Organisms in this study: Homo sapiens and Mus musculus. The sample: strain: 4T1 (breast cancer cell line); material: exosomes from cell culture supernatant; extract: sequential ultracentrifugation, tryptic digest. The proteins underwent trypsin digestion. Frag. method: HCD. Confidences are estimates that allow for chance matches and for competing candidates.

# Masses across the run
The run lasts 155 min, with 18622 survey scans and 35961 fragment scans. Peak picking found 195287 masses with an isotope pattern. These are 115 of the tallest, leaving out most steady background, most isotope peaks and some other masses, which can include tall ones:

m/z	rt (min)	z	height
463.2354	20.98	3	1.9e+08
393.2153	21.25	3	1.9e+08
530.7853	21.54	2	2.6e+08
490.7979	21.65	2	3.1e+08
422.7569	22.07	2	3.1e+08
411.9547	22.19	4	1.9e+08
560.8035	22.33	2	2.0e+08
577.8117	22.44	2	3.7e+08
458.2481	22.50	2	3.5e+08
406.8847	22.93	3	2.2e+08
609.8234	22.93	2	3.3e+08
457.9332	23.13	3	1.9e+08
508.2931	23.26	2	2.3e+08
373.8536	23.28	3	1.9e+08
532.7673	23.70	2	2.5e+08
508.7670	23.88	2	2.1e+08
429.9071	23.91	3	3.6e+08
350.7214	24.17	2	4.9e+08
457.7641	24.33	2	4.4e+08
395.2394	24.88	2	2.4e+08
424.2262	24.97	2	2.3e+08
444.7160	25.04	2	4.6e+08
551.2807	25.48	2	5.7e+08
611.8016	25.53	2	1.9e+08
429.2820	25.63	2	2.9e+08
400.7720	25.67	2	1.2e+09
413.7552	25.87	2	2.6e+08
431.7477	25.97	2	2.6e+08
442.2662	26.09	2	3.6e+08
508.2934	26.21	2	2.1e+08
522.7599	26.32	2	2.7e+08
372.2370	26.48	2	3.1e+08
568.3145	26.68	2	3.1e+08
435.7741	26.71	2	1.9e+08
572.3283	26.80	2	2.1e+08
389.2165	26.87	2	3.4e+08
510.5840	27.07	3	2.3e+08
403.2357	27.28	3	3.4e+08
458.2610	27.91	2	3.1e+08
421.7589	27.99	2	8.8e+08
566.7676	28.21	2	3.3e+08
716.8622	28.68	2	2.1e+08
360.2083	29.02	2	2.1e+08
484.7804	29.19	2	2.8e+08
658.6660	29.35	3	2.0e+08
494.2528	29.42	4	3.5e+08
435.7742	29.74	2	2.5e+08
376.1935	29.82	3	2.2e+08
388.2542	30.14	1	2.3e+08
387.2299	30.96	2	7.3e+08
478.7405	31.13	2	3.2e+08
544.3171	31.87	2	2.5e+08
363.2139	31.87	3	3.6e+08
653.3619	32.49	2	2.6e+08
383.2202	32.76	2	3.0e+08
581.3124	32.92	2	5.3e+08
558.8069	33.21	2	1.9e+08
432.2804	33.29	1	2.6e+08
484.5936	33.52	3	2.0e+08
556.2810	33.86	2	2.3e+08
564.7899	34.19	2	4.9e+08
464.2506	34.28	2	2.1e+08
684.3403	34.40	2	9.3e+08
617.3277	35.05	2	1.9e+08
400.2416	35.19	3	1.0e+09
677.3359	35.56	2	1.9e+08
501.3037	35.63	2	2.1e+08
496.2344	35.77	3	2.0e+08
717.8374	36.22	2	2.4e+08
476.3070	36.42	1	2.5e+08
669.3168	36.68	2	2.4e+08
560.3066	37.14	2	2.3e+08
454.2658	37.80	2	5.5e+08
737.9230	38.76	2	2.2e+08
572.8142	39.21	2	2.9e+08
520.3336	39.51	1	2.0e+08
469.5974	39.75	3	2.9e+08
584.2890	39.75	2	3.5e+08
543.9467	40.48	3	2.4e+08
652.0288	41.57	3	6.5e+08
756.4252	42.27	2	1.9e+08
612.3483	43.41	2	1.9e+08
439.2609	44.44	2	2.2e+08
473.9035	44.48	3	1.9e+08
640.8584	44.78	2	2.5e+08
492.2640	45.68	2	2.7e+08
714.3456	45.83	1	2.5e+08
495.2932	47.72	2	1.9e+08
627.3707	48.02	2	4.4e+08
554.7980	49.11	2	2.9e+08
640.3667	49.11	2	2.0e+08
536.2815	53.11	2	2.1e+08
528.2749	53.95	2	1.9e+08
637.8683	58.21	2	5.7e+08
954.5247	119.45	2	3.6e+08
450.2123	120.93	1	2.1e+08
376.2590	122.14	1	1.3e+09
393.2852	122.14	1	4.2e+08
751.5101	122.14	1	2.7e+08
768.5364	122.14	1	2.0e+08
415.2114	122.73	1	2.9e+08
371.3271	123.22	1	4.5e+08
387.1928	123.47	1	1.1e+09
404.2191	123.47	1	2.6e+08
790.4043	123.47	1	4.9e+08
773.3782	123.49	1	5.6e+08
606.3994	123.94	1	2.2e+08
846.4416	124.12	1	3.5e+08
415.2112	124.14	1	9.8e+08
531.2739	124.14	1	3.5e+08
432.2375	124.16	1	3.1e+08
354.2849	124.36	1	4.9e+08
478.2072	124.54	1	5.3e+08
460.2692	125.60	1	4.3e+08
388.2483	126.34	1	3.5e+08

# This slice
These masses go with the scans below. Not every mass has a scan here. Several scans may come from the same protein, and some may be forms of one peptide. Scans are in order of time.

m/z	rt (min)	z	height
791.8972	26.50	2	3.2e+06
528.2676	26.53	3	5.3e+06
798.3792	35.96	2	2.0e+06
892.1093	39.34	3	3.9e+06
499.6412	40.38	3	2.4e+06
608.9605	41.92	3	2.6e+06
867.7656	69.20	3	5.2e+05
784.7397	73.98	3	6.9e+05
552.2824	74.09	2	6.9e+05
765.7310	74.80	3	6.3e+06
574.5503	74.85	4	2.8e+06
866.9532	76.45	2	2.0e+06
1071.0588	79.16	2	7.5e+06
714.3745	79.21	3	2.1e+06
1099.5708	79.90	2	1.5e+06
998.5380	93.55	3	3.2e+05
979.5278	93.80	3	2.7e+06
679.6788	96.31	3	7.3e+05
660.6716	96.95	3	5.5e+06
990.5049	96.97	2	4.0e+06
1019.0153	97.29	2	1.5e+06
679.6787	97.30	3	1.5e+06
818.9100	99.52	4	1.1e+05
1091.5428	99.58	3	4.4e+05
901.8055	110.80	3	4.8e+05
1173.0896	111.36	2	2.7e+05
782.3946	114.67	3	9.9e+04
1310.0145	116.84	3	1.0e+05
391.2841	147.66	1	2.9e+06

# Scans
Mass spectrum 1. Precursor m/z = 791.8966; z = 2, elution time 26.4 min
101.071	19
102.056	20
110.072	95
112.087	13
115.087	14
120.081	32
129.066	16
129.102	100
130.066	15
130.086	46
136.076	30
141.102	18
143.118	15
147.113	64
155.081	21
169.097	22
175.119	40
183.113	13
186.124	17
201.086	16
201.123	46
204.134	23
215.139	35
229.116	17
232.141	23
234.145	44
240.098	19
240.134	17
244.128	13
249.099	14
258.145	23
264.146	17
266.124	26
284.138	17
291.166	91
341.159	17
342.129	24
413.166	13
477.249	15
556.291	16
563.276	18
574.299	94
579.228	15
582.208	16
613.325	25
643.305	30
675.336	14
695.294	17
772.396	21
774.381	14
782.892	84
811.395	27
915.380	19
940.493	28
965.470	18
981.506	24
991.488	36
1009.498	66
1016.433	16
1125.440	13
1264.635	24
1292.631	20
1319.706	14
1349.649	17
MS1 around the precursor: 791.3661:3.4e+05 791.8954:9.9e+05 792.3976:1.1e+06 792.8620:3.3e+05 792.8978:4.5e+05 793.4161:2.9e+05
Rank 1: EVEERPAPTPWGSK 99%
From: Actin-related protein 2/3 complex subunit 1B (Arpc1b, Q9WV32)
Fragment annotation:
mz,ion
147.113,y1
234.145,y2
291.166,y3
477.249,y4
574.299,y5
772.396,y7
940.493,y9
613.325,y11^2
229.116,b2
643.305,b5
811.395,b7
1009.498,b9
1292.631,b11
1349.649,b12
129.102,y1-H2O
130.086,y1-NH3
556.291,y5-H2O
991.488,b9-H2O
102.056,a1
201.123,a2
981.506,a9
1264.635,a11
782.892,precursor-H2O^2
141.102,int(PA-CO)
169.097,int(PA)
284.138,int(PW)
341.159,int(PWG)
112.087,Imm-R-NH3

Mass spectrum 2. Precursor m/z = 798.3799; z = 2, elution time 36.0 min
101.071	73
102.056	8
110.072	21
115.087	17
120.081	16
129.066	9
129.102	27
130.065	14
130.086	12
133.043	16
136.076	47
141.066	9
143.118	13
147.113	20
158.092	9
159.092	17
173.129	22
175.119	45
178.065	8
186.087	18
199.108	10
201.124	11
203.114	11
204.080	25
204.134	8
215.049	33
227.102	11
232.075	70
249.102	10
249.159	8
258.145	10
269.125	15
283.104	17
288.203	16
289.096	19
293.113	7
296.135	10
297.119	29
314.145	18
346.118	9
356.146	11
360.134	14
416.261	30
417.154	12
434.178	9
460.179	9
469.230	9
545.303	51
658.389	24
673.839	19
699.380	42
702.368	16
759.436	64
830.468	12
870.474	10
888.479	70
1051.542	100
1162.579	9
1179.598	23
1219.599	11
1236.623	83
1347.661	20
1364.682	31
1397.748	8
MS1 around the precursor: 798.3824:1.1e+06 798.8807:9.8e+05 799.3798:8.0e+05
Rank 1: AC[Carbamidomethyl]QGQYETIEQLR 99%
From: TBC1 domain family member 10A (Tbc1d10a, P58802)
Fragment annotation:
mz,ion
175.119,y1
288.203,y2
416.261,y3
545.303,y4
658.389,y5
759.436,y6
888.479,y7
1051.542,y8
1179.598,y9
1236.623,y10
1364.682,y11
232.075,b2
360.134,b3
417.154,b4
158.092,y1-NH3
870.474,y7-H2O
1162.579,y9-NH3
1219.599,y10-NH3
1347.661,y11-NH3
673.839,y11-H2O^2
204.080,a2
186.087,int(QG)
289.096,int(C[Carbamidomethyl]Q)
293.113,int(YE)
314.145,int(QGQ)
346.118,int(C[Carbamidomethyl]QG)
101.071,Imm-Q
102.056,Imm-E
133.043,Imm-C(cam)
136.076,Imm-Y

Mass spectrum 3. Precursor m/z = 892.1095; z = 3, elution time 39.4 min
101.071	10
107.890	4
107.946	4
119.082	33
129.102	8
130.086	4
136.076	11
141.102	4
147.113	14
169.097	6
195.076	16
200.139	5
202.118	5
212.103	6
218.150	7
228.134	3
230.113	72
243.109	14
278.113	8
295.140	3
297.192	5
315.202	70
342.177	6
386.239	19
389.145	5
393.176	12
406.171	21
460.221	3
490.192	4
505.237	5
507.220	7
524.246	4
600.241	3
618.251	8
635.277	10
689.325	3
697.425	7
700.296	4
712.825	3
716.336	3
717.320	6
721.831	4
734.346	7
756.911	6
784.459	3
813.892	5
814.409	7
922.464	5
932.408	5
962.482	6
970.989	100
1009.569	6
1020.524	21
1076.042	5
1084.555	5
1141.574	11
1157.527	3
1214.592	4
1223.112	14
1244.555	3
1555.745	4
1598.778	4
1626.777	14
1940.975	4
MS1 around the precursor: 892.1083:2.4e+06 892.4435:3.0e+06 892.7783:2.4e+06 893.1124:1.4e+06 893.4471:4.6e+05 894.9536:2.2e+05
Rank 1: TQYNQVPSEDFERAPQSPTLAPAK 99%
From: Coxsackievirus and adenovirus receptor homolog (Cxadr, P97792)
Fragment annotation:
mz,ion
147.113,y1
218.150,y2
315.202,y3
386.239,y4
697.425,y7
784.459,y8
1009.569,y10
756.911,y14^2
922.464,y17^2
1940.975,y18
970.989,y18^2
1020.524,y19^2
1084.555,y20^2
1141.574,y21^2
1223.112,y22^2
230.113,b2
393.176,b3
507.220,b4
635.277,b5
734.346,b6
129.102,y1-H2O
130.086,y1-NH3
200.139,y2-H2O
297.192,y3-H2O
962.482,y18-NH3^2
1076.042,y20-NH3^2
1214.592,y22-NH3^2
212.103,b2-H2O
490.192,b4-NH3
618.251,b5-NH3
716.336,b6-H2O
717.320,b6-NH3
202.118,a2
141.102,int(AP-CO)
169.097,int(AP)
228.134,int(QV)
243.109,int(NQ)
278.113,int(YN)
342.177,int(NQV)
406.171,int(QYN)
505.237,int(YNQV)
101.071,Imm-Q
136.076,Imm-Y

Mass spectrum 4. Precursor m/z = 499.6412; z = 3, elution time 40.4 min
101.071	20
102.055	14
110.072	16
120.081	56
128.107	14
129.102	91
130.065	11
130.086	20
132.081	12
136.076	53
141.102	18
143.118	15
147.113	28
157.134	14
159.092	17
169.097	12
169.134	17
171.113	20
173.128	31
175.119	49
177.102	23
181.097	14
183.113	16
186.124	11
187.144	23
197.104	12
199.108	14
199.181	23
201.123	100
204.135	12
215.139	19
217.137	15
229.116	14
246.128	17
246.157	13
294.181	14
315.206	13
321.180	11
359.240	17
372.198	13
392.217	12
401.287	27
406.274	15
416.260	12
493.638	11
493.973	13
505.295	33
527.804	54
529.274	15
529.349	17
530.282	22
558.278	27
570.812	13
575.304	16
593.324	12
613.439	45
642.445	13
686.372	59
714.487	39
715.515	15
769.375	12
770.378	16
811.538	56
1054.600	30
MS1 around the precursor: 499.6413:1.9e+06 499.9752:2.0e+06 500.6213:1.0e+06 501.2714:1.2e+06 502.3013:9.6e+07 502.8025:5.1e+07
Rank 1: [Carbamidomethyl]-GRTWKPTLVILR 50%
From: Actin-related protein 2/3 complex subunit 1B (Arpc1b, Q9WV32), if the peptide is right
Fragment annotation:
mz,ion
175.119,y1
401.287,y3
613.439,y5
714.487,y6
811.538,y7
406.274,y7^2
372.198,b3
558.278,b4
686.372,b5
392.217,b6^2
530.282,a4
493.638,precursor-H2O^3
159.092,Imm-W
493.973,precursor-H2O^3 13C

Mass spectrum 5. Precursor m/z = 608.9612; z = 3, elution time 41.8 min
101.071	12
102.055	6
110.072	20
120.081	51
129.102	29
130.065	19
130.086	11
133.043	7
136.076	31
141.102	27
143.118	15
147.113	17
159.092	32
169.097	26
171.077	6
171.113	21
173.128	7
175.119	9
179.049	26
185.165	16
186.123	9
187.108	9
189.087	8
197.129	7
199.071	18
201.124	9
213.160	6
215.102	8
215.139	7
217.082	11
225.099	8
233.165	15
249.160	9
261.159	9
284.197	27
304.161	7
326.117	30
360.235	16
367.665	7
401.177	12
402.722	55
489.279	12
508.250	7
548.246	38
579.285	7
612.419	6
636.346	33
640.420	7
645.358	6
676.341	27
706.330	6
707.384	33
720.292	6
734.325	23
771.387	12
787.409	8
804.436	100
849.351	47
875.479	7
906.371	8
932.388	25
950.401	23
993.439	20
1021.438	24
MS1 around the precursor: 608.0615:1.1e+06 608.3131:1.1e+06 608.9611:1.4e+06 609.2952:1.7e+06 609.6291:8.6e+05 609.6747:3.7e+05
Rank 1: RDEFWDTAPAFEGRK 99%
From: Ubiquitin domain-containing protein 1 (Ubtd1, Q91WB7) (or a close relative)
Fragment annotation:
mz,ion
147.113,y1
360.235,y3
489.279,y4
636.346,y5
707.384,y6
804.436,y7
402.722,y7^2
875.479,y8
401.177,b3
548.246,b4
734.325,b5
367.665,b5^2
849.351,b6
950.401,b7
1021.438,b8
129.102,y1-H2O
130.086,y1-NH3
787.409,y7-NH3
932.388,b7-H2O
706.330,a5
993.439,a8
141.102,int(AP-CO)
169.097,int(AP)
189.087,int(DT-CO)
199.071,int(DT-H2O)
217.082,int(DT)
102.055,Imm-E
120.081,Imm-F
159.092,Imm-W

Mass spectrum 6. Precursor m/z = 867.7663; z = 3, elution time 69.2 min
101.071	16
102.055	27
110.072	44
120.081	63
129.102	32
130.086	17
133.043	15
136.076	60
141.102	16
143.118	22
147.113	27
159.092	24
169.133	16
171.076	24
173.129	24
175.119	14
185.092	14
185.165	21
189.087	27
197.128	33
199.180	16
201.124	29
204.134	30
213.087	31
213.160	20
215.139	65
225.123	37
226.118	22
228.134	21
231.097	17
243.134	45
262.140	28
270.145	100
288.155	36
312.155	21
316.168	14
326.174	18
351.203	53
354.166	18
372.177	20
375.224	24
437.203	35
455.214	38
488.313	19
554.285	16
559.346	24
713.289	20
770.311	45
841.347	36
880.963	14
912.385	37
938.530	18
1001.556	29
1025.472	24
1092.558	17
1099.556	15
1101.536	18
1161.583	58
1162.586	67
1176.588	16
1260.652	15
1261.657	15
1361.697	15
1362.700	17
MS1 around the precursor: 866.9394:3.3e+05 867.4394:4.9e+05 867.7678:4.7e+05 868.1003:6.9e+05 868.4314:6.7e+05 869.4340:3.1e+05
Rank 1: STVLSLDWHPNNVLLAAGSC[Carbamidomethyl]DFK[Carbamidomethyl] 15%; alternatively STVLSLDWHPNNVLLAAGSC[Carbamidomethyl]D[Carbamidomethyl]FK 10%
The fragments leave the site open.
From: Actin-related protein 2/3 complex subunit 1B (Arpc1b, Q9WV32) (or a close relative), if the peptide is right
Fragment annotation (top candidate):
mz,ion
204.134,y1
351.203,y2
713.289,y5
770.311,y6
841.347,y7
912.385,y8
1025.472,y9
189.087,b2
288.155,b3
880.963,b16^2
171.076,b2-H2O
270.145,b3-H2O
110.072,Imm-H
120.081,Imm-F
133.043,Imm-C(cam)
159.092,Imm-W

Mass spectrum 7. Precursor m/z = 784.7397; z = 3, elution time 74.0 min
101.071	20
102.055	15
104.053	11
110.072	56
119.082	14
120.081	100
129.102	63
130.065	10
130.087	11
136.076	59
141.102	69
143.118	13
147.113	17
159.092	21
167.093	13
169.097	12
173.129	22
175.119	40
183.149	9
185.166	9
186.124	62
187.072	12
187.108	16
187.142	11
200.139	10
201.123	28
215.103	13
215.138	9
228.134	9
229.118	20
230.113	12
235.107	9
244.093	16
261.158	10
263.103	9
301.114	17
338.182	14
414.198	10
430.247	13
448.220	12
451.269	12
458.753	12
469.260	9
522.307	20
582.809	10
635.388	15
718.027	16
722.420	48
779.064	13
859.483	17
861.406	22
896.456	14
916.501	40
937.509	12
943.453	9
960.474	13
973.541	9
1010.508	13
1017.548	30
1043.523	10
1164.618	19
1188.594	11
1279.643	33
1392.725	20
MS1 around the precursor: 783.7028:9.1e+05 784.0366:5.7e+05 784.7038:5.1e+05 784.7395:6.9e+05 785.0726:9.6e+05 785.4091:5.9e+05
Rank 1: [Carbamidomethyl]-KFDLGQDVIDFTGHSLALYR 65%; alternatively K[Carbamidomethyl]FDLGQDVIDFTGHSLALYR 20%
The fragments leave the site open.
From: Rab GDP dissociation inhibitor beta (Gdi2, Q61598)
Fragment annotation (top candidate):
mz,ion
175.119,y1
338.182,y2
451.269,y3
522.307,y4
635.388,y5
722.420,y6
859.483,y7
430.247,y7^2
916.501,y8
458.753,y8^2
1017.548,y9
1164.618,y10
582.809,y10^2
1279.643,y11
1392.725,y12
896.456,y16^2
1010.508,y18^2
186.124,b1
448.220,b3
861.406,b7
960.474,b8
1188.594,b10
943.453,b8-NH3
779.064,precursor-NH3^3
173.129,int(SL-CO)
187.108,int(DV-CO)
201.123,int(SL)
215.103,int(DV)
229.118,int(DL)
235.107,int(FD-CO)
244.093,int(QD)
263.103,int(FD)
301.114,int(GQD)
414.198,int(DLGQ)
101.071,Imm-Q
110.072,Imm-H
120.081,Imm-F
136.076,Imm-Y

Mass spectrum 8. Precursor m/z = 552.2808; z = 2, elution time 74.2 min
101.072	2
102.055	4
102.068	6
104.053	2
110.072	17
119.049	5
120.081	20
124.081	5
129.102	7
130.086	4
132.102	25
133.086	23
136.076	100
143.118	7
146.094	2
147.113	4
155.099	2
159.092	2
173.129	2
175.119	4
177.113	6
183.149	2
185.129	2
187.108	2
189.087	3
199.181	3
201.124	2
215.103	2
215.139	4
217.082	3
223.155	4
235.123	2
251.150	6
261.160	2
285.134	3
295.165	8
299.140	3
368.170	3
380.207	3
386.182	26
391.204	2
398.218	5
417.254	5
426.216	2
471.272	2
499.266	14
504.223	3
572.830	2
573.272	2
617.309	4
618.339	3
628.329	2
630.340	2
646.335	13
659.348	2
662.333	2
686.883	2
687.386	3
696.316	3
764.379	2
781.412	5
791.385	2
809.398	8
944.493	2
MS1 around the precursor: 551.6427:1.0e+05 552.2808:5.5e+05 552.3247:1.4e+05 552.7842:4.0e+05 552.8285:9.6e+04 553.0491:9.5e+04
Rank 1: no reliable match

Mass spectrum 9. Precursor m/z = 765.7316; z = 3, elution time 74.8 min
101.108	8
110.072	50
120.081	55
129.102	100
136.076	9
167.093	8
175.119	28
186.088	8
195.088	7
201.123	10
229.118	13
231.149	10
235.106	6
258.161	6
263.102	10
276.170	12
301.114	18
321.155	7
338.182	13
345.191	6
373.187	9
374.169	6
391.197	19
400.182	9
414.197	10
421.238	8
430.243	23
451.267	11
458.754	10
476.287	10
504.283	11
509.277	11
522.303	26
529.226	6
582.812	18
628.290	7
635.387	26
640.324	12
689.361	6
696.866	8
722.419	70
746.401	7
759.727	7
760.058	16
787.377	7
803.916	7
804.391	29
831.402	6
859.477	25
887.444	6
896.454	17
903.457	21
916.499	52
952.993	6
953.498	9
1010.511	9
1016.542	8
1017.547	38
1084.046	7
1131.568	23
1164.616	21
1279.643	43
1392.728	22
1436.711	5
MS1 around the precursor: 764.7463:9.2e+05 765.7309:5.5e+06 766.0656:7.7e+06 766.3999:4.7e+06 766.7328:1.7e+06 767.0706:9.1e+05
Rank 1: KFDLGQDVIDFTGHSLALYR 99%
From: Rab GDP dissociation inhibitor beta (Gdi2, Q61598)
Fragment annotation:
mz,ion
175.119,y1
338.182,y2
451.267,y3
522.303,y4
635.387,y5
722.419,y6
859.477,y7
430.243,y7^2
916.499,y8
458.754,y8^2
1017.547,y9
509.277,y9^2
1164.616,y10
582.812,y10^2
1279.643,y11
640.324,y11^2
1392.728,y12
696.866,y12^2
746.401,y13^2
803.916,y14^2
896.454,y16^2
952.993,y17^2
1010.511,y18^2
1084.046,y19^2
276.170,b2
391.197,b3
504.283,b4
689.361,b6
804.391,b7
903.457,b8
1016.542,b9
1131.568,b10
1436.711,b13
887.444,b16^2
321.155,y2-NH3
421.238,y7-H2O^2
258.161,b2-H2O
373.187,b3-H2O
374.169,b3-NH3
101.108,a1
476.287,a4
759.727,precursor-H2O^3
760.058,precursor-NH3^3
167.093,int(GH-CO)
186.088,int(GQ)
195.088,int(GH)
201.123,int(SL)
229.118,int(DL)
235.106,int(FD-CO)
263.102,int(FD)
301.114,int(GQD)
400.182,int(GQDV)
414.197,int(DLGQ)
110.072,Imm-H
120.081,Imm-F
136.076,Imm-Y
953.498,y17^2 13C

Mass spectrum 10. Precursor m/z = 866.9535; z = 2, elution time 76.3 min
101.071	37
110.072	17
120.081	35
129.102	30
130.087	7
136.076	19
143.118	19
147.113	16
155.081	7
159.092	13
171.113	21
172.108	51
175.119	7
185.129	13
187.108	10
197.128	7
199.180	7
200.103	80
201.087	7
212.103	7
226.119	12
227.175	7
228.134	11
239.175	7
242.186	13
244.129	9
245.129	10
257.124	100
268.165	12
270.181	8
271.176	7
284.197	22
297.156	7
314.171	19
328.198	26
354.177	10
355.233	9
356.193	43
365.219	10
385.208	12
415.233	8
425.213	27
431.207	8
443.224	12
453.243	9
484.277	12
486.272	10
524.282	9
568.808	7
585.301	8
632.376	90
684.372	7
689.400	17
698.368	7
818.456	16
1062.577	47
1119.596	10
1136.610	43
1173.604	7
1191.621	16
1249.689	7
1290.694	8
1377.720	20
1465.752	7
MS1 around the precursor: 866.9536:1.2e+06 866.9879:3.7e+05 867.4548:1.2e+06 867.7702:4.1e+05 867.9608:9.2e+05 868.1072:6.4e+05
Rank 1: [Carbamidomethyl]-AAGVSVEPFWPGLFAK 75%
From: Large ribosomal subunit protein P1 (Rplp1, P47955), if the peptide is right
Fragment annotation:
mz,ion
147.113,y1
365.219,y3
632.376,y6
818.456,y7
1062.577,y9
1191.621,y10
1290.694,y11
1377.720,y12
200.103,b2
257.124,b3
356.193,b4
443.224,b5
129.102,y1-H2O
130.087,y1-NH3
1173.604,y10-H2O
425.213,b5-H2O
524.282,b6-H2O
101.071,a1
172.108,a2
328.198,a4
415.233,a5
143.118,int(GL-CO)
155.081,int(PG)
171.113,int(GL)
187.108,int(VS)
226.119,int(GVS-H2O)
228.134,int(AGV)
244.129,int(GVS)
245.129,int(PF)
268.165,int(PGL)
431.207,int(PFW)
486.272,int(PGLFA)
698.368,int(PFWPGL)
120.081,Imm-F
159.092,Imm-W

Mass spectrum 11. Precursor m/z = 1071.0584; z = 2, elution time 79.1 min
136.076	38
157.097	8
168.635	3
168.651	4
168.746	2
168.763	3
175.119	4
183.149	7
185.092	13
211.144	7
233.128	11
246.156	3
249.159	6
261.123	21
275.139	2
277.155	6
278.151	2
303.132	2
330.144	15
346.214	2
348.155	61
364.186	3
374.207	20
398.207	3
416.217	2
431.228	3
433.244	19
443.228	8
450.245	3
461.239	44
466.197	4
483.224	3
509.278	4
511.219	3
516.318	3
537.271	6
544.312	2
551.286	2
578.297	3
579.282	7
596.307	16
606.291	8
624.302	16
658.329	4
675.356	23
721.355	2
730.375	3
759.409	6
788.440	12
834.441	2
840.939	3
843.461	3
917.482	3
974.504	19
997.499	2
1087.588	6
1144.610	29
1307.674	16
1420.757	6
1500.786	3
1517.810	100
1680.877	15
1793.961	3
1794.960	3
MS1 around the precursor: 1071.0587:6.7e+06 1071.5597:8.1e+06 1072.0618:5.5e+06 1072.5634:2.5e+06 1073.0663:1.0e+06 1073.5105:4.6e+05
Rank 1: SPYLYPLYGLGELPQGFAR 99%
From: Rab GDP dissociation inhibitor beta (Gdi2, Q61598) (or a close relative)
Fragment annotation:
mz,ion
175.119,y1
246.156,y2
450.245,y4
675.356,y6
788.440,y7
917.482,y8
974.504,y9
1087.588,y10
1144.610,y11
1307.674,y12
1420.757,y13
1517.810,y14
759.409,y14^2
1680.877,y15
840.939,y15^2
1793.961,y16
185.092,b2
348.155,b3
461.239,b4
624.302,b5
721.355,b6
834.441,b7
997.499,b8
658.329,y6-NH3
1500.786,y14-NH3
330.144,b3-H2O
443.228,b4-H2O
606.291,b5-H2O
157.097,a2
433.244,a4
596.307,a5
183.149,int(PL-CO)
211.144,int(PL)
233.128,int(PY-CO)
249.159,int(YL-CO)
261.123,int(PY)
277.155,int(YL)
374.207,int(PYL)
431.228,int(PLYG)
537.271,int(PYLY)
544.312,int(PLYGL)
136.076,Imm-Y
1794.960,y16 13C

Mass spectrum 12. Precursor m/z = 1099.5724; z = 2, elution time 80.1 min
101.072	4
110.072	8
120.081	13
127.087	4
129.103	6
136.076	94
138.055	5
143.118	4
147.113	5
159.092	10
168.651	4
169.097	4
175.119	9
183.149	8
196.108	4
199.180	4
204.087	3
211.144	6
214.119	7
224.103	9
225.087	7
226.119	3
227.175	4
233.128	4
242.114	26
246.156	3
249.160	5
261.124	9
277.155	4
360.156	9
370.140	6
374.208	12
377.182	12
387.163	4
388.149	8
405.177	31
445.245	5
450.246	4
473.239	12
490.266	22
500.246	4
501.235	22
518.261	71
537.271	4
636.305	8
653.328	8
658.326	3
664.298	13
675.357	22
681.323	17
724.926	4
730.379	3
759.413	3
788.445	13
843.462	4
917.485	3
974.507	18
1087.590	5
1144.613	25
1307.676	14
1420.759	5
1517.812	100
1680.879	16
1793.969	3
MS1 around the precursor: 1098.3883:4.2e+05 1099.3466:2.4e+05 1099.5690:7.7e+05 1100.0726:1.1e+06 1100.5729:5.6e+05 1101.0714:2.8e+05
Relative to scan 11, the neutral mass is about 57.03 Da heavier. The peaks in common include scan 11's y10, y11, y12, y13, y14, y14^2, y15 and y16. Moved by the same mass: scan 11's b2 to 242.114, b3 to 405.177, b4 to 518.261, b5 to 681.323.
Rank 1: [Carbamidomethyl]-SPYLYPLYGLGELPQGFAR 60%
From: Rab GDP dissociation inhibitor beta (Gdi2, Q61598) (or a close relative), if the peptide is right
Fragment annotation:
mz,ion
175.119,y1
246.156,y2
450.246,y4
675.357,y6
788.445,y7
917.485,y8
974.507,y9
1087.590,y10
1144.613,y11
1307.676,y12
1420.759,y13
1517.812,y14
759.413,y14^2
1680.879,y15
1793.969,y16
242.114,b2
405.177,b3
518.261,b4
681.323,b5
658.326,y6-NH3
224.103,b2-H2O
387.163,b3-H2O
500.246,b4-H2O
214.119,a2
377.182,a3
490.266,a4
653.328,a5
183.149,int(PL-CO)
211.144,int(PL)
226.119,int(PQ)
233.128,int(PY-CO)
249.160,int(YL-CO)
261.124,int(PY)
277.155,int(YL)
374.208,int(PYL)
537.271,int(PYLY)
101.072,Imm-Q
120.081,Imm-F
136.076,Imm-Y

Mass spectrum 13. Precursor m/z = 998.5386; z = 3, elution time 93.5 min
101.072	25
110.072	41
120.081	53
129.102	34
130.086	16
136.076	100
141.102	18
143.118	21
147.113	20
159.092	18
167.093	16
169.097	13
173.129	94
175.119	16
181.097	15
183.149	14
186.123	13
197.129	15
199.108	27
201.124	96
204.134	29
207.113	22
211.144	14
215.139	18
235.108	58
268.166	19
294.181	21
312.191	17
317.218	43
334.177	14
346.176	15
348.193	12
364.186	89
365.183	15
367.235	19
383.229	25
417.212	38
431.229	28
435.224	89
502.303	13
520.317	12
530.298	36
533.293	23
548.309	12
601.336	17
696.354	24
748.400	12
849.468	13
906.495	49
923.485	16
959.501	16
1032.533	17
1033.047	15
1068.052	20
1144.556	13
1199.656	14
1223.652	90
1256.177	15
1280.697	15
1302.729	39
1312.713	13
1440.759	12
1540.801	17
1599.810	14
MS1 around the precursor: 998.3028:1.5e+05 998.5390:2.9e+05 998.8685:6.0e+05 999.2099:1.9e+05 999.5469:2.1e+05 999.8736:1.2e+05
Rank 1: TVYALPTIAFAFVC[Carbamidomethyl]HPSVLPIYSE[Carbamidomethyl]LK 30%; alternatively TVYALPTIAFAFVC[Carbamidomethyl]HPSVLPIYSELK[Carbamidomethyl] 25%
The fragments leave the site open.
From: Sodium-coupled neutral amino acid symporter 1 (Slc38a1, Q8K2P7), if the peptide is right
Fragment annotation (top candidate):
mz,ion
147.113,y1
533.293,y4
696.354,y5
906.495,y7
1302.729,y11
1599.810,y13
923.485,y15^2
1032.533,y17^2
1068.052,y18^2
1223.652,y21^2
201.124,b2
364.186,b3
435.224,b4
548.309,b5
129.102,y1-H2O
130.086,y1-NH3
346.176,b3-H2O
417.212,b4-H2O
530.298,b5-H2O
173.129,a2
181.097,int(PT-H2O)
183.149,int(LP-CO)
197.129,int(TI-H2O)
199.108,int(PT)
207.113,int(YA-CO)
211.144,int(LP)
215.139,int(TI)
235.108,int(YA)
294.181,int(LPT-H2O)
312.191,int(LPT)
334.177,int(VYA)
348.193,int(YAL)
383.229,int(ALPT)
601.336,int(PTIAFA)
110.072,Imm-H
120.081,Imm-F
136.076,Imm-Y

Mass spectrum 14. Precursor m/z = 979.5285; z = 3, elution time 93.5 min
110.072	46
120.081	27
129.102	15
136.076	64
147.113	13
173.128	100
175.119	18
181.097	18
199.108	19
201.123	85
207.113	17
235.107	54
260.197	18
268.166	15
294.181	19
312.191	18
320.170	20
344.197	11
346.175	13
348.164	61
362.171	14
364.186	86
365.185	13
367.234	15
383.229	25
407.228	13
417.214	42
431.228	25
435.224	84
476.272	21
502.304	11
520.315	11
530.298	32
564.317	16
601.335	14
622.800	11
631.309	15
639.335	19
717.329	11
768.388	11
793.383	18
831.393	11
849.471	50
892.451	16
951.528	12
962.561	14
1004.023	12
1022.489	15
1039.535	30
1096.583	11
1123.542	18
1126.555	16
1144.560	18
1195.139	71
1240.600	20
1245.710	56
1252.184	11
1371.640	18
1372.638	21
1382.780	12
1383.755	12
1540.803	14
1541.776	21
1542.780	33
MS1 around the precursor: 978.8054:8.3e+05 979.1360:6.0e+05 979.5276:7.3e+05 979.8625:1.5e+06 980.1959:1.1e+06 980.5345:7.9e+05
Rank 1: TVYALPTIAFAFVC[Carbamidomethyl]HPSVLPIYSELK 99%
From: Sodium-coupled neutral amino acid symporter 1 (Slc38a1, Q8K2P7)
Fragment annotation:
mz,ion
147.113,y1
260.197,y2
476.272,y4
639.335,y5
320.170,y5^2
849.471,y7
962.561,y8
1245.710,y11
1004.023,y17^2
1039.535,y18^2
1195.139,y21^2
201.123,b2
364.186,b3
435.224,b4
129.102,y1-H2O
346.175,b3-H2O
417.214,b4-H2O
530.298,b5-H2O
173.128,a2
407.228,a4
181.097,int(PT-H2O)
199.108,int(PT)
207.113,int(YA-CO)
235.107,int(YA)
294.181,int(LPT-H2O)
312.191,int(LPT)
383.229,int(ALPT)
601.335,int(PTIAFA)
110.072,Imm-H
120.081,Imm-F
136.076,Imm-Y

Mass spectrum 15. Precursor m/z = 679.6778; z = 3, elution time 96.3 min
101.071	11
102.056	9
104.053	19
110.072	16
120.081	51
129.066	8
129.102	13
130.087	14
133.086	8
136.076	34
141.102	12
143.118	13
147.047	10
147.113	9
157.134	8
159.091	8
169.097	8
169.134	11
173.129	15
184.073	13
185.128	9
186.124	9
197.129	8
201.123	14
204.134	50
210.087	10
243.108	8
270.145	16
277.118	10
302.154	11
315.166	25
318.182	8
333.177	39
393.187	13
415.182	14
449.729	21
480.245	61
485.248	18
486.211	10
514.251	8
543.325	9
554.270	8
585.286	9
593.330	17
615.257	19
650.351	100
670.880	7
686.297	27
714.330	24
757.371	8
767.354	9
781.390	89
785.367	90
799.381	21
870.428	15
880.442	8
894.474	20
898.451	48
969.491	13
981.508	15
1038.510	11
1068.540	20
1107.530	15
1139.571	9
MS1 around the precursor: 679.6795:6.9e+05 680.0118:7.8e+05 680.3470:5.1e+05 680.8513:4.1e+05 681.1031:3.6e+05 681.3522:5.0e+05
Rank 1: VPSTEAEALASSLMGLFE[Carbamidomethyl]K 70%
From: Rab GDP dissociation inhibitor beta (Gdi2, Q61598), if the peptide is right
Fragment annotation:
mz,ion
147.113,y1
333.177,y2
480.245,y3
593.330,y4
650.351,y5
781.390,y6
894.474,y7
981.508,y8
1068.540,y9
1139.571,y10
197.129,b2
514.251,b5
585.286,b6
714.330,b7
785.367,b8
898.451,b9
969.491,b10
129.102,y1-H2O
130.087,y1-NH3
315.166,y2-H2O
767.354,b8-H2O
880.442,b9-H2O
1038.510,b11-H2O
169.134,a2
757.371,a8
157.134,int(AL-CO)
173.129,int(SL-CO)
185.128,int(AL)
201.123,int(SL)
302.154,int(LMG)
318.182,int(GLF)
415.182,int(PSTE)
102.056,Imm-E
104.053,Imm-M
120.081,Imm-F

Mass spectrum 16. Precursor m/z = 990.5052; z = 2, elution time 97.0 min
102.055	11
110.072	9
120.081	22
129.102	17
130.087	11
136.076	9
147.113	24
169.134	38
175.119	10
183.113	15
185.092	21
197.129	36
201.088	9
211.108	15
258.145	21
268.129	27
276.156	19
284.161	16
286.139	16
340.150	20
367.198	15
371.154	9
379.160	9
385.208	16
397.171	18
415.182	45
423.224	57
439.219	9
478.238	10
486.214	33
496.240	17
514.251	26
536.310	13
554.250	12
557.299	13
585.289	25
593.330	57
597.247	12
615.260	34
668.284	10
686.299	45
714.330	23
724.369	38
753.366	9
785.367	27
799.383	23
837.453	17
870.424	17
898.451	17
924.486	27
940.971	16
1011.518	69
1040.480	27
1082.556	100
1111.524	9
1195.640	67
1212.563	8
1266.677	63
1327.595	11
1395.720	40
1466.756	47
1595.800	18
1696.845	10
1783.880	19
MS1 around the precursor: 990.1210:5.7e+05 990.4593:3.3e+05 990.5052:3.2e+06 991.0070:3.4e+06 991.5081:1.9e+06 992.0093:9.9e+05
Rank 1: VPSTEAEALASSLMGLFEK 99%
From: Rab GDP dissociation inhibitor beta (Gdi2, Q61598)
Fragment annotation:
mz,ion
147.113,y1
276.156,y2
423.224,y3
536.310,y4
593.330,y5
724.369,y6
837.453,y7
924.486,y8
1011.518,y9
1082.556,y10
1195.640,y11
1266.677,y12
1395.720,y13
1466.756,y14
1595.800,y15
1696.845,y16
1783.880,y17
940.971,y18^2
197.129,b2
284.161,b3
385.208,b4
514.251,b5
585.289,b6
714.330,b7
785.367,b8
898.451,b9
129.102,y1-H2O
130.087,y1-NH3
258.145,y2-H2O
367.198,b4-H2O
496.240,b5-H2O
169.134,a2
185.092,int(PS)
201.088,int(EA)
268.129,int(PST-H2O)
286.139,int(PST)
415.182,int(PSTE)
615.260,int(PSTEAE)
102.055,Imm-E
120.081,Imm-F

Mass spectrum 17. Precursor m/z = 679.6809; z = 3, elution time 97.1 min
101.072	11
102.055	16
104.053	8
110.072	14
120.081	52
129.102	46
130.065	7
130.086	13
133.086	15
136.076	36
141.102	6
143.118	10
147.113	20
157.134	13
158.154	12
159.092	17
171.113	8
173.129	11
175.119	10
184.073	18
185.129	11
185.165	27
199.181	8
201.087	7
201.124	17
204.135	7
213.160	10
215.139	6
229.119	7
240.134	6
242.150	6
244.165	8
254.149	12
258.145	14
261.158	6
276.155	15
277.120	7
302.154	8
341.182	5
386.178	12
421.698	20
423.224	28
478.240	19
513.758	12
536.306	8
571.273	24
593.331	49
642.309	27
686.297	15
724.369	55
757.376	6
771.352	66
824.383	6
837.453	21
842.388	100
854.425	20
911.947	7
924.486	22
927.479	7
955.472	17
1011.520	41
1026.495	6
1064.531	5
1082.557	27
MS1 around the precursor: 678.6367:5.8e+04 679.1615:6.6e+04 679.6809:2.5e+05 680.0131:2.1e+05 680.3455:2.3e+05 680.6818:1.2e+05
Relative to scan 16, this peptide measures about 57.03 Da heavier. Recurring here: scan 16's y3, y4, y5, y6, y7, y8, y9 and y10. Moved by the same mass: that scan's b2 to 254.149, b3 to 341.182, b5 to 571.273, b6 to 642.309, b7 to 771.352.
Rank 1: [Carbamidomethyl]-VPSTEAEALASSLMGLFEK 65%
From: Rab GDP dissociation inhibitor beta (Gdi2, Q61598), if the peptide is right
Fragment annotation:
mz,ion
147.113,y1
276.155,y2
423.224,y3
536.306,y4
593.331,y5
724.369,y6
837.453,y7
924.486,y8
1011.520,y9
1082.557,y10
254.149,b2
341.182,b3
571.273,b5
642.309,b6
771.352,b7
842.388,b8
955.472,b9
130.086,y1-NH3
258.145,y2-H2O
824.383,b8-H2O
129.102,a1
927.479,a9
143.118,int(GL-CO)
157.134,int(AL-CO)
171.113,int(GL)
173.129,int(SL-CO)
185.129,int(AL)
201.087,int(EA)
201.124,int(SL)
261.158,int(LF)
277.120,int(FE)
302.154,int(LMG)
102.055,Imm-E
104.053,Imm-M
120.081,Imm-F

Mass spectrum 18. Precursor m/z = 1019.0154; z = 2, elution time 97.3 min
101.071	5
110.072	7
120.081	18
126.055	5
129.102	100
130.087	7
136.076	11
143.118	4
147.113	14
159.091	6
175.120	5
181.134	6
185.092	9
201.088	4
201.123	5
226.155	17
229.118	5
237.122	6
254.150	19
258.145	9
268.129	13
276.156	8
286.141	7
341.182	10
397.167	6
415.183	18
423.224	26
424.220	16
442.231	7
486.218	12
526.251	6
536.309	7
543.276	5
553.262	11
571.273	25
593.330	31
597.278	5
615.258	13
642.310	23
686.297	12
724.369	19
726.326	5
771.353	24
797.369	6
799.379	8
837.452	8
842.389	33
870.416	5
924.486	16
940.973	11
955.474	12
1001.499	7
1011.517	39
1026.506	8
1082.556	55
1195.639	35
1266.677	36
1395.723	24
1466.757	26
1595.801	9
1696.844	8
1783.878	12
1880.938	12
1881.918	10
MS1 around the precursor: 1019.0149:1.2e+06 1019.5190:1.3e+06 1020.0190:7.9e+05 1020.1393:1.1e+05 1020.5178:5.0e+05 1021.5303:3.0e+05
Compared with scan 16, this peptide measures about 57.02 Da heavier. The peaks in common include scan 16's y11, y12, y13, y14, y15, y16, y17 and y18^2. Moved by the same mass: that scan's b2 to 254.150, b3 to 341.182, b4 to 442.231, b5 to 571.273, b6 to 642.310.
Rank 1: [Carbamidomethyl]-VPSTEAEALASSLMGLFEK 85%
From: Rab GDP dissociation inhibitor beta (Gdi2, Q61598)
Fragment annotation:
mz,ion
147.113,y1
276.156,y2
423.224,y3
536.309,y4
593.330,y5
724.369,y6
837.452,y7
924.486,y8
1011.517,y9
1082.556,y10
1195.639,y11
1266.677,y12
1395.723,y13
1466.757,y14
1595.801,y15
1696.844,y16
1783.878,y17
1880.938,y18
940.973,y18^2
254.150,b2
341.182,b3
442.231,b4
571.273,b5
642.310,b6
771.353,b7
842.389,b8
955.474,b9
1026.506,b10
130.087,y1-NH3
258.145,y2-H2O
424.220,b4-H2O
553.262,b5-H2O
129.102,a1
226.155,a2
543.276,a5
185.092,int(PS)
201.088,int(EA)
201.123,int(SL)
268.129,int(PST-H2O)
286.141,int(PST)
415.183,int(PSTE)
486.218,int(PSTEA)
615.258,int(PSTEAE)
120.081,Imm-F

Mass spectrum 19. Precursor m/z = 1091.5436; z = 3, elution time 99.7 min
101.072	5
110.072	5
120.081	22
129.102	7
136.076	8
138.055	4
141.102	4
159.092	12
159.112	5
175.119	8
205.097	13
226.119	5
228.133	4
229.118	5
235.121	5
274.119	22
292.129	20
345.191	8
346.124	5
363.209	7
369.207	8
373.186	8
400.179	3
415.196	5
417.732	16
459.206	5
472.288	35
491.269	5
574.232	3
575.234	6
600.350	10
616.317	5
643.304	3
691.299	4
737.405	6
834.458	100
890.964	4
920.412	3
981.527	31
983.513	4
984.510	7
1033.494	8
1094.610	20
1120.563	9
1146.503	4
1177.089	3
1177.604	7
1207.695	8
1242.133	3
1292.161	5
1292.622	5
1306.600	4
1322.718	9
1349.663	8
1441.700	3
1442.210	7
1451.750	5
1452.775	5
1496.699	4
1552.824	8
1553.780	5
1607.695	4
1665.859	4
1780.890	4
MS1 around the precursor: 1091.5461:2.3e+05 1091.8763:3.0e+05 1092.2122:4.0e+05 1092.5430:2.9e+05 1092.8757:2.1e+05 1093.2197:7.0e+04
Rank 1: FGSVGQDTQLC[Carbamidomethyl]LWDLTEDILFPHQPLSR 99%
From: WD repeat-containing protein 20 (Wdr20, Q3UWE6)
Fragment annotation:
mz,ion
175.119,y1
472.288,y4
600.350,y5
737.405,y6
369.207,y6^2
834.458,y7
417.732,y7^2
981.527,y8
491.269,y8^2
1094.610,y9
1207.695,y10
1322.718,y11
1451.750,y12
1552.824,y13
890.964,y15^2
1120.563,y18^2
1441.700,y24^2
205.097,b2
292.129,b3
691.299,b7
920.412,b9
1033.494,b10
1306.600,b12
1607.695,b14
228.133,y4-NH3^2
274.119,b3-H2O
373.186,b4-H2O
226.119,int(QP)
229.118,int(DL)
235.121,int(PH)
346.124,int(TED)
400.179,int(VGQD)
415.196,int(LWD)
459.206,int(DLTE)
101.072,Imm-Q
110.072,Imm-H
120.081,Imm-F
159.092,Imm-W
1442.210,y24^2 13C

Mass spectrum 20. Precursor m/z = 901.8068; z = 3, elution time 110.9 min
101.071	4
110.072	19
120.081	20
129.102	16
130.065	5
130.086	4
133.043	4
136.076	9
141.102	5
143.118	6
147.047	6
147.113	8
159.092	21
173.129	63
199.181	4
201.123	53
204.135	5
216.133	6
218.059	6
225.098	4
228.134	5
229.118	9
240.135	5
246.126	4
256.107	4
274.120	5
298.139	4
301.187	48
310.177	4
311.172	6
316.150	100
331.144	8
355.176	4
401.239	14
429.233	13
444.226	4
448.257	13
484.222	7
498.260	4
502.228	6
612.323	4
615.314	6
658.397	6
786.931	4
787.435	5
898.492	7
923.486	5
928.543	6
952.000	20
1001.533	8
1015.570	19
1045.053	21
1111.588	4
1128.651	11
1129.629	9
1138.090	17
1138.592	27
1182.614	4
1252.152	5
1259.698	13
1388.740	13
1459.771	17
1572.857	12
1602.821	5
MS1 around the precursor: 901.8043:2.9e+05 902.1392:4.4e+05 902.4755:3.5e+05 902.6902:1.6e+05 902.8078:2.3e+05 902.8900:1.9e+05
Rank 1: SIDIWSVGC[Carbamidomethyl]ILAEMLSNRPIFPGK 99%
From: Mitogen-activated protein kinase 1 (Mapk1, P63085) (or a close relative)
Fragment annotation:
mz,ion
147.113,y1
204.135,y2
301.187,y3
448.257,y4
658.397,y6
928.543,y8
1015.570,y9
1128.651,y10
1259.698,y11
1388.740,y12
1459.771,y13
1572.857,y14
786.931,y14^2
923.486,y16^2
952.000,y17^2
1001.533,y18^2
1045.053,y19^2
1138.090,y20^2
1252.152,y22^2
201.123,b2
316.150,b3
429.233,b4
615.314,b5
129.102,y1-H2O
130.086,y1-NH3
298.139,b3-H2O
173.129,a2
401.239,a4
218.059,int(GC[Carbamidomethyl])
229.118,int(ID)
246.126,int(WS-CO)
256.107,int(WS-H2O)
274.120,int(WS)
331.144,int(GC[Carbamidomethyl]I)
444.226,int(GC[Carbamidomethyl]IL)
502.228,int(DIWS)
120.081,Imm-F
133.043,Imm-C(cam)
159.092,Imm-W
787.435,y14^2 13C
1138.592,y20^2 13C

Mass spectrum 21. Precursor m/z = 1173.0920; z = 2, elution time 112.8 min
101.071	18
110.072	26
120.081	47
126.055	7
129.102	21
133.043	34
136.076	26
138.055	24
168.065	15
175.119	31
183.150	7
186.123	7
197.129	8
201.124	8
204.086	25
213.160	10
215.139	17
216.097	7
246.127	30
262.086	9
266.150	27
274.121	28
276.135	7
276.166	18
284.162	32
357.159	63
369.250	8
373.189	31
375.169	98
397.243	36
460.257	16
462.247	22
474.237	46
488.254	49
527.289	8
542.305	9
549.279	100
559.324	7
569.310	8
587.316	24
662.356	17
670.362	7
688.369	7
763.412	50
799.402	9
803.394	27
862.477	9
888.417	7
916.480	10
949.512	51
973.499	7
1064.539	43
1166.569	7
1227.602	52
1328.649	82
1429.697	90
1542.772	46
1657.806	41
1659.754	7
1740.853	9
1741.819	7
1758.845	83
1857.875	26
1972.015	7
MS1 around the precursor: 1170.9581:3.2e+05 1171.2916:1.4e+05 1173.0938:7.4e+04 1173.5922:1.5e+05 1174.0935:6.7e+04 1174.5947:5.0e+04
Rank 1: LTC[Carbamidomethyl]LVTDLTTYDSVTISWTR 99%
From: Immunoglobulin heavy constant mu (IGHM, P01871, Homo sapiens) (or a close relative)
Fragment annotation:
mz,ion
175.119,y1
276.166,y2
462.247,y3
549.279,y4
662.356,y5
763.412,y6
862.477,y7
949.512,y8
1064.539,y9
1227.602,y10
1328.649,y11
1429.697,y12
1542.772,y13
1657.806,y14
1758.845,y15
215.139,b2
375.169,b3
488.254,b4
587.316,b5
688.369,b6
803.394,b7
916.480,b8
1740.853,y15-H2O
1741.819,y15-NH3
197.129,b2-H2O
357.159,b3-H2O
569.310,b5-H2O
670.362,b6-H2O
460.257,a4
559.324,a5
201.124,int(VT)
213.160,int(LV)
246.127,int(C[Carbamidomethyl]L-CO)
262.086,int(TC[Carbamidomethyl])
274.121,int(C[Carbamidomethyl]L)
373.189,int(C[Carbamidomethyl]LV)
474.237,int(TC[Carbamidomethyl]LV)
133.043,Imm-C(cam)
136.076,Imm-Y

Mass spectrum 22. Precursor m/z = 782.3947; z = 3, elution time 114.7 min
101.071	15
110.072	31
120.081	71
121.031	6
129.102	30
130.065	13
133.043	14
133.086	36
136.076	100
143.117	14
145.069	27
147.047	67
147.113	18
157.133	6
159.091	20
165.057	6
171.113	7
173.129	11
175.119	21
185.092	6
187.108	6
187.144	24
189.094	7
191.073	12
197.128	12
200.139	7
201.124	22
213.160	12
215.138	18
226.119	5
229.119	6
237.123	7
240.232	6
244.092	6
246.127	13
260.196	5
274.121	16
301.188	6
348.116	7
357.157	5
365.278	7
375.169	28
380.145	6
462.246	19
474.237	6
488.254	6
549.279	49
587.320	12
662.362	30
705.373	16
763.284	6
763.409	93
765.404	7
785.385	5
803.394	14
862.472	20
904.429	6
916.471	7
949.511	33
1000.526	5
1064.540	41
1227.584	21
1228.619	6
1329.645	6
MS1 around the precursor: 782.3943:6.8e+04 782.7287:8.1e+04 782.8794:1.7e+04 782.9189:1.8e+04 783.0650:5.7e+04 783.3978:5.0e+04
Same neutral mass as scan 21, at another charge, but 2 min later. The peaks in common include that scan's y3, y4, y5, y6, y7, y8, y9 and y10.
Rank 1: LTC[Carbamidomethyl]LVTDLTTYDSVTISWTR 99%
From: Immunoglobulin heavy constant mu (IGHM, P01871, Homo sapiens) (or a close relative)
Fragment annotation:
mz,ion
175.119,y1
462.246,y3
549.279,y4
662.362,y5
763.409,y6
862.472,y7
949.511,y8
1064.540,y9
1227.584,y10
215.138,b2
375.169,b3
488.254,b4
587.320,b5
803.394,b7
916.471,b8
197.128,b2-H2O
357.157,b3-H2O
785.385,b7-H2O
187.144,a2
173.129,int(VT-CO)
187.108,int(SV)
201.124,int(VT)
213.160,int(LV)
229.119,int(DL)
246.127,int(C[Carbamidomethyl]L-CO)
274.121,int(C[Carbamidomethyl]L)
380.145,int(TYD)
474.237,int(TC[Carbamidomethyl]LV)
133.043,Imm-C(cam)
136.076,Imm-Y
159.091,Imm-W

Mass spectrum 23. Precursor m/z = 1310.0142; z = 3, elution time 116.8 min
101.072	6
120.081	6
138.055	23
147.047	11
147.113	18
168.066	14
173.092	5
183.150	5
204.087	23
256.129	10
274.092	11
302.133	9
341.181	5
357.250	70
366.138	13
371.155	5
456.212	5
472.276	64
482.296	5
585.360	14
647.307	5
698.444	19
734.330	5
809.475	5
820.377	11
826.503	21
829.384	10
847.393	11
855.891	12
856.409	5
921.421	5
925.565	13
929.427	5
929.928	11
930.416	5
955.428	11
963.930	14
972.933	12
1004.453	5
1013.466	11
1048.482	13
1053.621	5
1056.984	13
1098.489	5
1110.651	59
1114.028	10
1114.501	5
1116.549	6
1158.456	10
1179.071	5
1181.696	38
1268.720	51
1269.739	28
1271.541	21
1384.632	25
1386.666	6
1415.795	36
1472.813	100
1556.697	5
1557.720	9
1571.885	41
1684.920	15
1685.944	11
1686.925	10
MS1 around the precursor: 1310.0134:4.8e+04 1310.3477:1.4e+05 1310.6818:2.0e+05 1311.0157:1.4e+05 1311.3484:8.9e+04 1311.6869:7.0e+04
Rank 1: GTQPTC[Carbamidomethyl]HDFNLLTATAESVSLLVGFSAGQVQLIDPIK 99%
From: WD repeat-containing protein 20 (Wdr20, Q3UWE6)
Fragment annotation:
mz,ion
147.113,y1
357.250,y3
472.276,y4
585.360,y5
698.444,y6
826.503,y7
925.565,y8
1053.621,y9
1110.651,y10
1181.696,y11
1268.720,y12
1415.795,y13
1472.813,y14
1571.885,y15
1158.456,b10
1271.541,b11
1384.632,b12
1556.697,b14
829.384,b15^2
929.427,b17^2
972.933,b18^2
1179.071,b22^2
809.475,y7-NH3
734.330,b13-H2O^2
820.377,b15-H2O^2
855.891,b16-H2O^2
963.930,b18-H2O^2
1013.466,b19-H2O^2
1056.984,b20-H2O^2
1114.028,b21-NH3^2
173.092,int(TA)
302.133,int(TAE)
101.072,Imm-Q
120.081,Imm-F
929.928,b17^2 13C

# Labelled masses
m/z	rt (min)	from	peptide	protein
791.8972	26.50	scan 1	EVEERPAPTPWGSK	Arpc1b
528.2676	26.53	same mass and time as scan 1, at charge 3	EVEERPAPTPWGSK	Arpc1b
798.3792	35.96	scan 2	AC[Carbamidomethyl]QGQYETIEQLR	Tbc1d10a
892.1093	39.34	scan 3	TQYNQVPSEDFERAPQSPTLAPAK	Cxadr
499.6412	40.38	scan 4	[Carbamidomethyl]-GRTWKPTLVILR (uncertain)	Arpc1b, if the peptide is right
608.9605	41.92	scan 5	RDEFWDTAPAFEGRK	Ubtd1 (or a close relative)
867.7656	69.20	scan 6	STVLSLDWHPNNVLLAAGSC[Carbamidomethyl]DFK[Carbamidomethyl] (only a guess)	Arpc1b (or a close relative), if the peptide is right
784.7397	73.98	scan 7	[Carbamidomethyl]-KFDLGQDVIDFTGHSLALYR (site uncertain)	Gdi2
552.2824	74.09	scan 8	no label	-
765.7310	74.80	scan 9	KFDLGQDVIDFTGHSLALYR	Gdi2
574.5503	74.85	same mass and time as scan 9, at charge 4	KFDLGQDVIDFTGHSLALYR	Gdi2
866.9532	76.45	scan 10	[Carbamidomethyl]-AAGVSVEPFWPGLFAK (uncertain)	Rplp1, if the peptide is right
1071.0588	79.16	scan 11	SPYLYPLYGLGELPQGFAR	Gdi2 (or a close relative)
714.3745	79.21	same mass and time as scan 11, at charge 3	SPYLYPLYGLGELPQGFAR	Gdi2 (or a close relative)
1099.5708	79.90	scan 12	[Carbamidomethyl]-SPYLYPLYGLGELPQGFAR (uncertain)	Gdi2 (or a close relative), if the peptide is right
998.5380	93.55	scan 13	TVYALPTIAFAFVC[Carbamidomethyl]HPSVLPIYSE[Carbamidomethyl]LK (only a guess)	Slc38a1, if the peptide is right
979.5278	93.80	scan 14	TVYALPTIAFAFVC[Carbamidomethyl]HPSVLPIYSELK	Slc38a1
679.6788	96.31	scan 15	VPSTEAEALASSLMGLFE[Carbamidomethyl]K (uncertain)	Gdi2, if the peptide is right
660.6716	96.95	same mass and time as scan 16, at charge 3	VPSTEAEALASSLMGLFEK	Gdi2
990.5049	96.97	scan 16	VPSTEAEALASSLMGLFEK	Gdi2
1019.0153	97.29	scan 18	[Carbamidomethyl]-VPSTEAEALASSLMGLFEK	Gdi2
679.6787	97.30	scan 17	[Carbamidomethyl]-VPSTEAEALASSLMGLFEK (uncertain)	Gdi2, if the peptide is right
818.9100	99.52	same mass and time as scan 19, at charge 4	FGSVGQDTQLC[Carbamidomethyl]LWDLTEDILFPHQPLSR	Wdr20
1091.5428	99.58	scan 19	FGSVGQDTQLC[Carbamidomethyl]LWDLTEDILFPHQPLSR	Wdr20
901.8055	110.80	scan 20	SIDIWSVGC[Carbamidomethyl]ILAEMLSNRPIFPGK	Mapk1 (or a close relative)
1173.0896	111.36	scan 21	LTC[Carbamidomethyl]LVTDLTTYDSVTISWTR	IGHM (or a close relative)
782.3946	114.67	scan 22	LTC[Carbamidomethyl]LVTDLTTYDSVTISWTR	IGHM (or a close relative)
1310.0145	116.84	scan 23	GTQPTC[Carbamidomethyl]HDFNLLTATAESVSLLVGFSAGQVQLIDPIK	Wdr20
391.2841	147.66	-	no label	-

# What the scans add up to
- Scans 7, 9, 11, 16 and 18: 3 peptides of Rab GDP dissociation inhibitor beta (Gdi2, Q61598). These scans cover residues 119-137, 174-193 and 222-240 of its 445 residues. 1 of the peptides could also come from a close relative. Scans 12, 15 and 17 may belong here too.
- Scans 19 and 23: 2 peptides of WD repeat-containing protein 20 (Wdr20, Q3UWE6). These scans cover residues 98-134 and 369-396 of its 569 residues.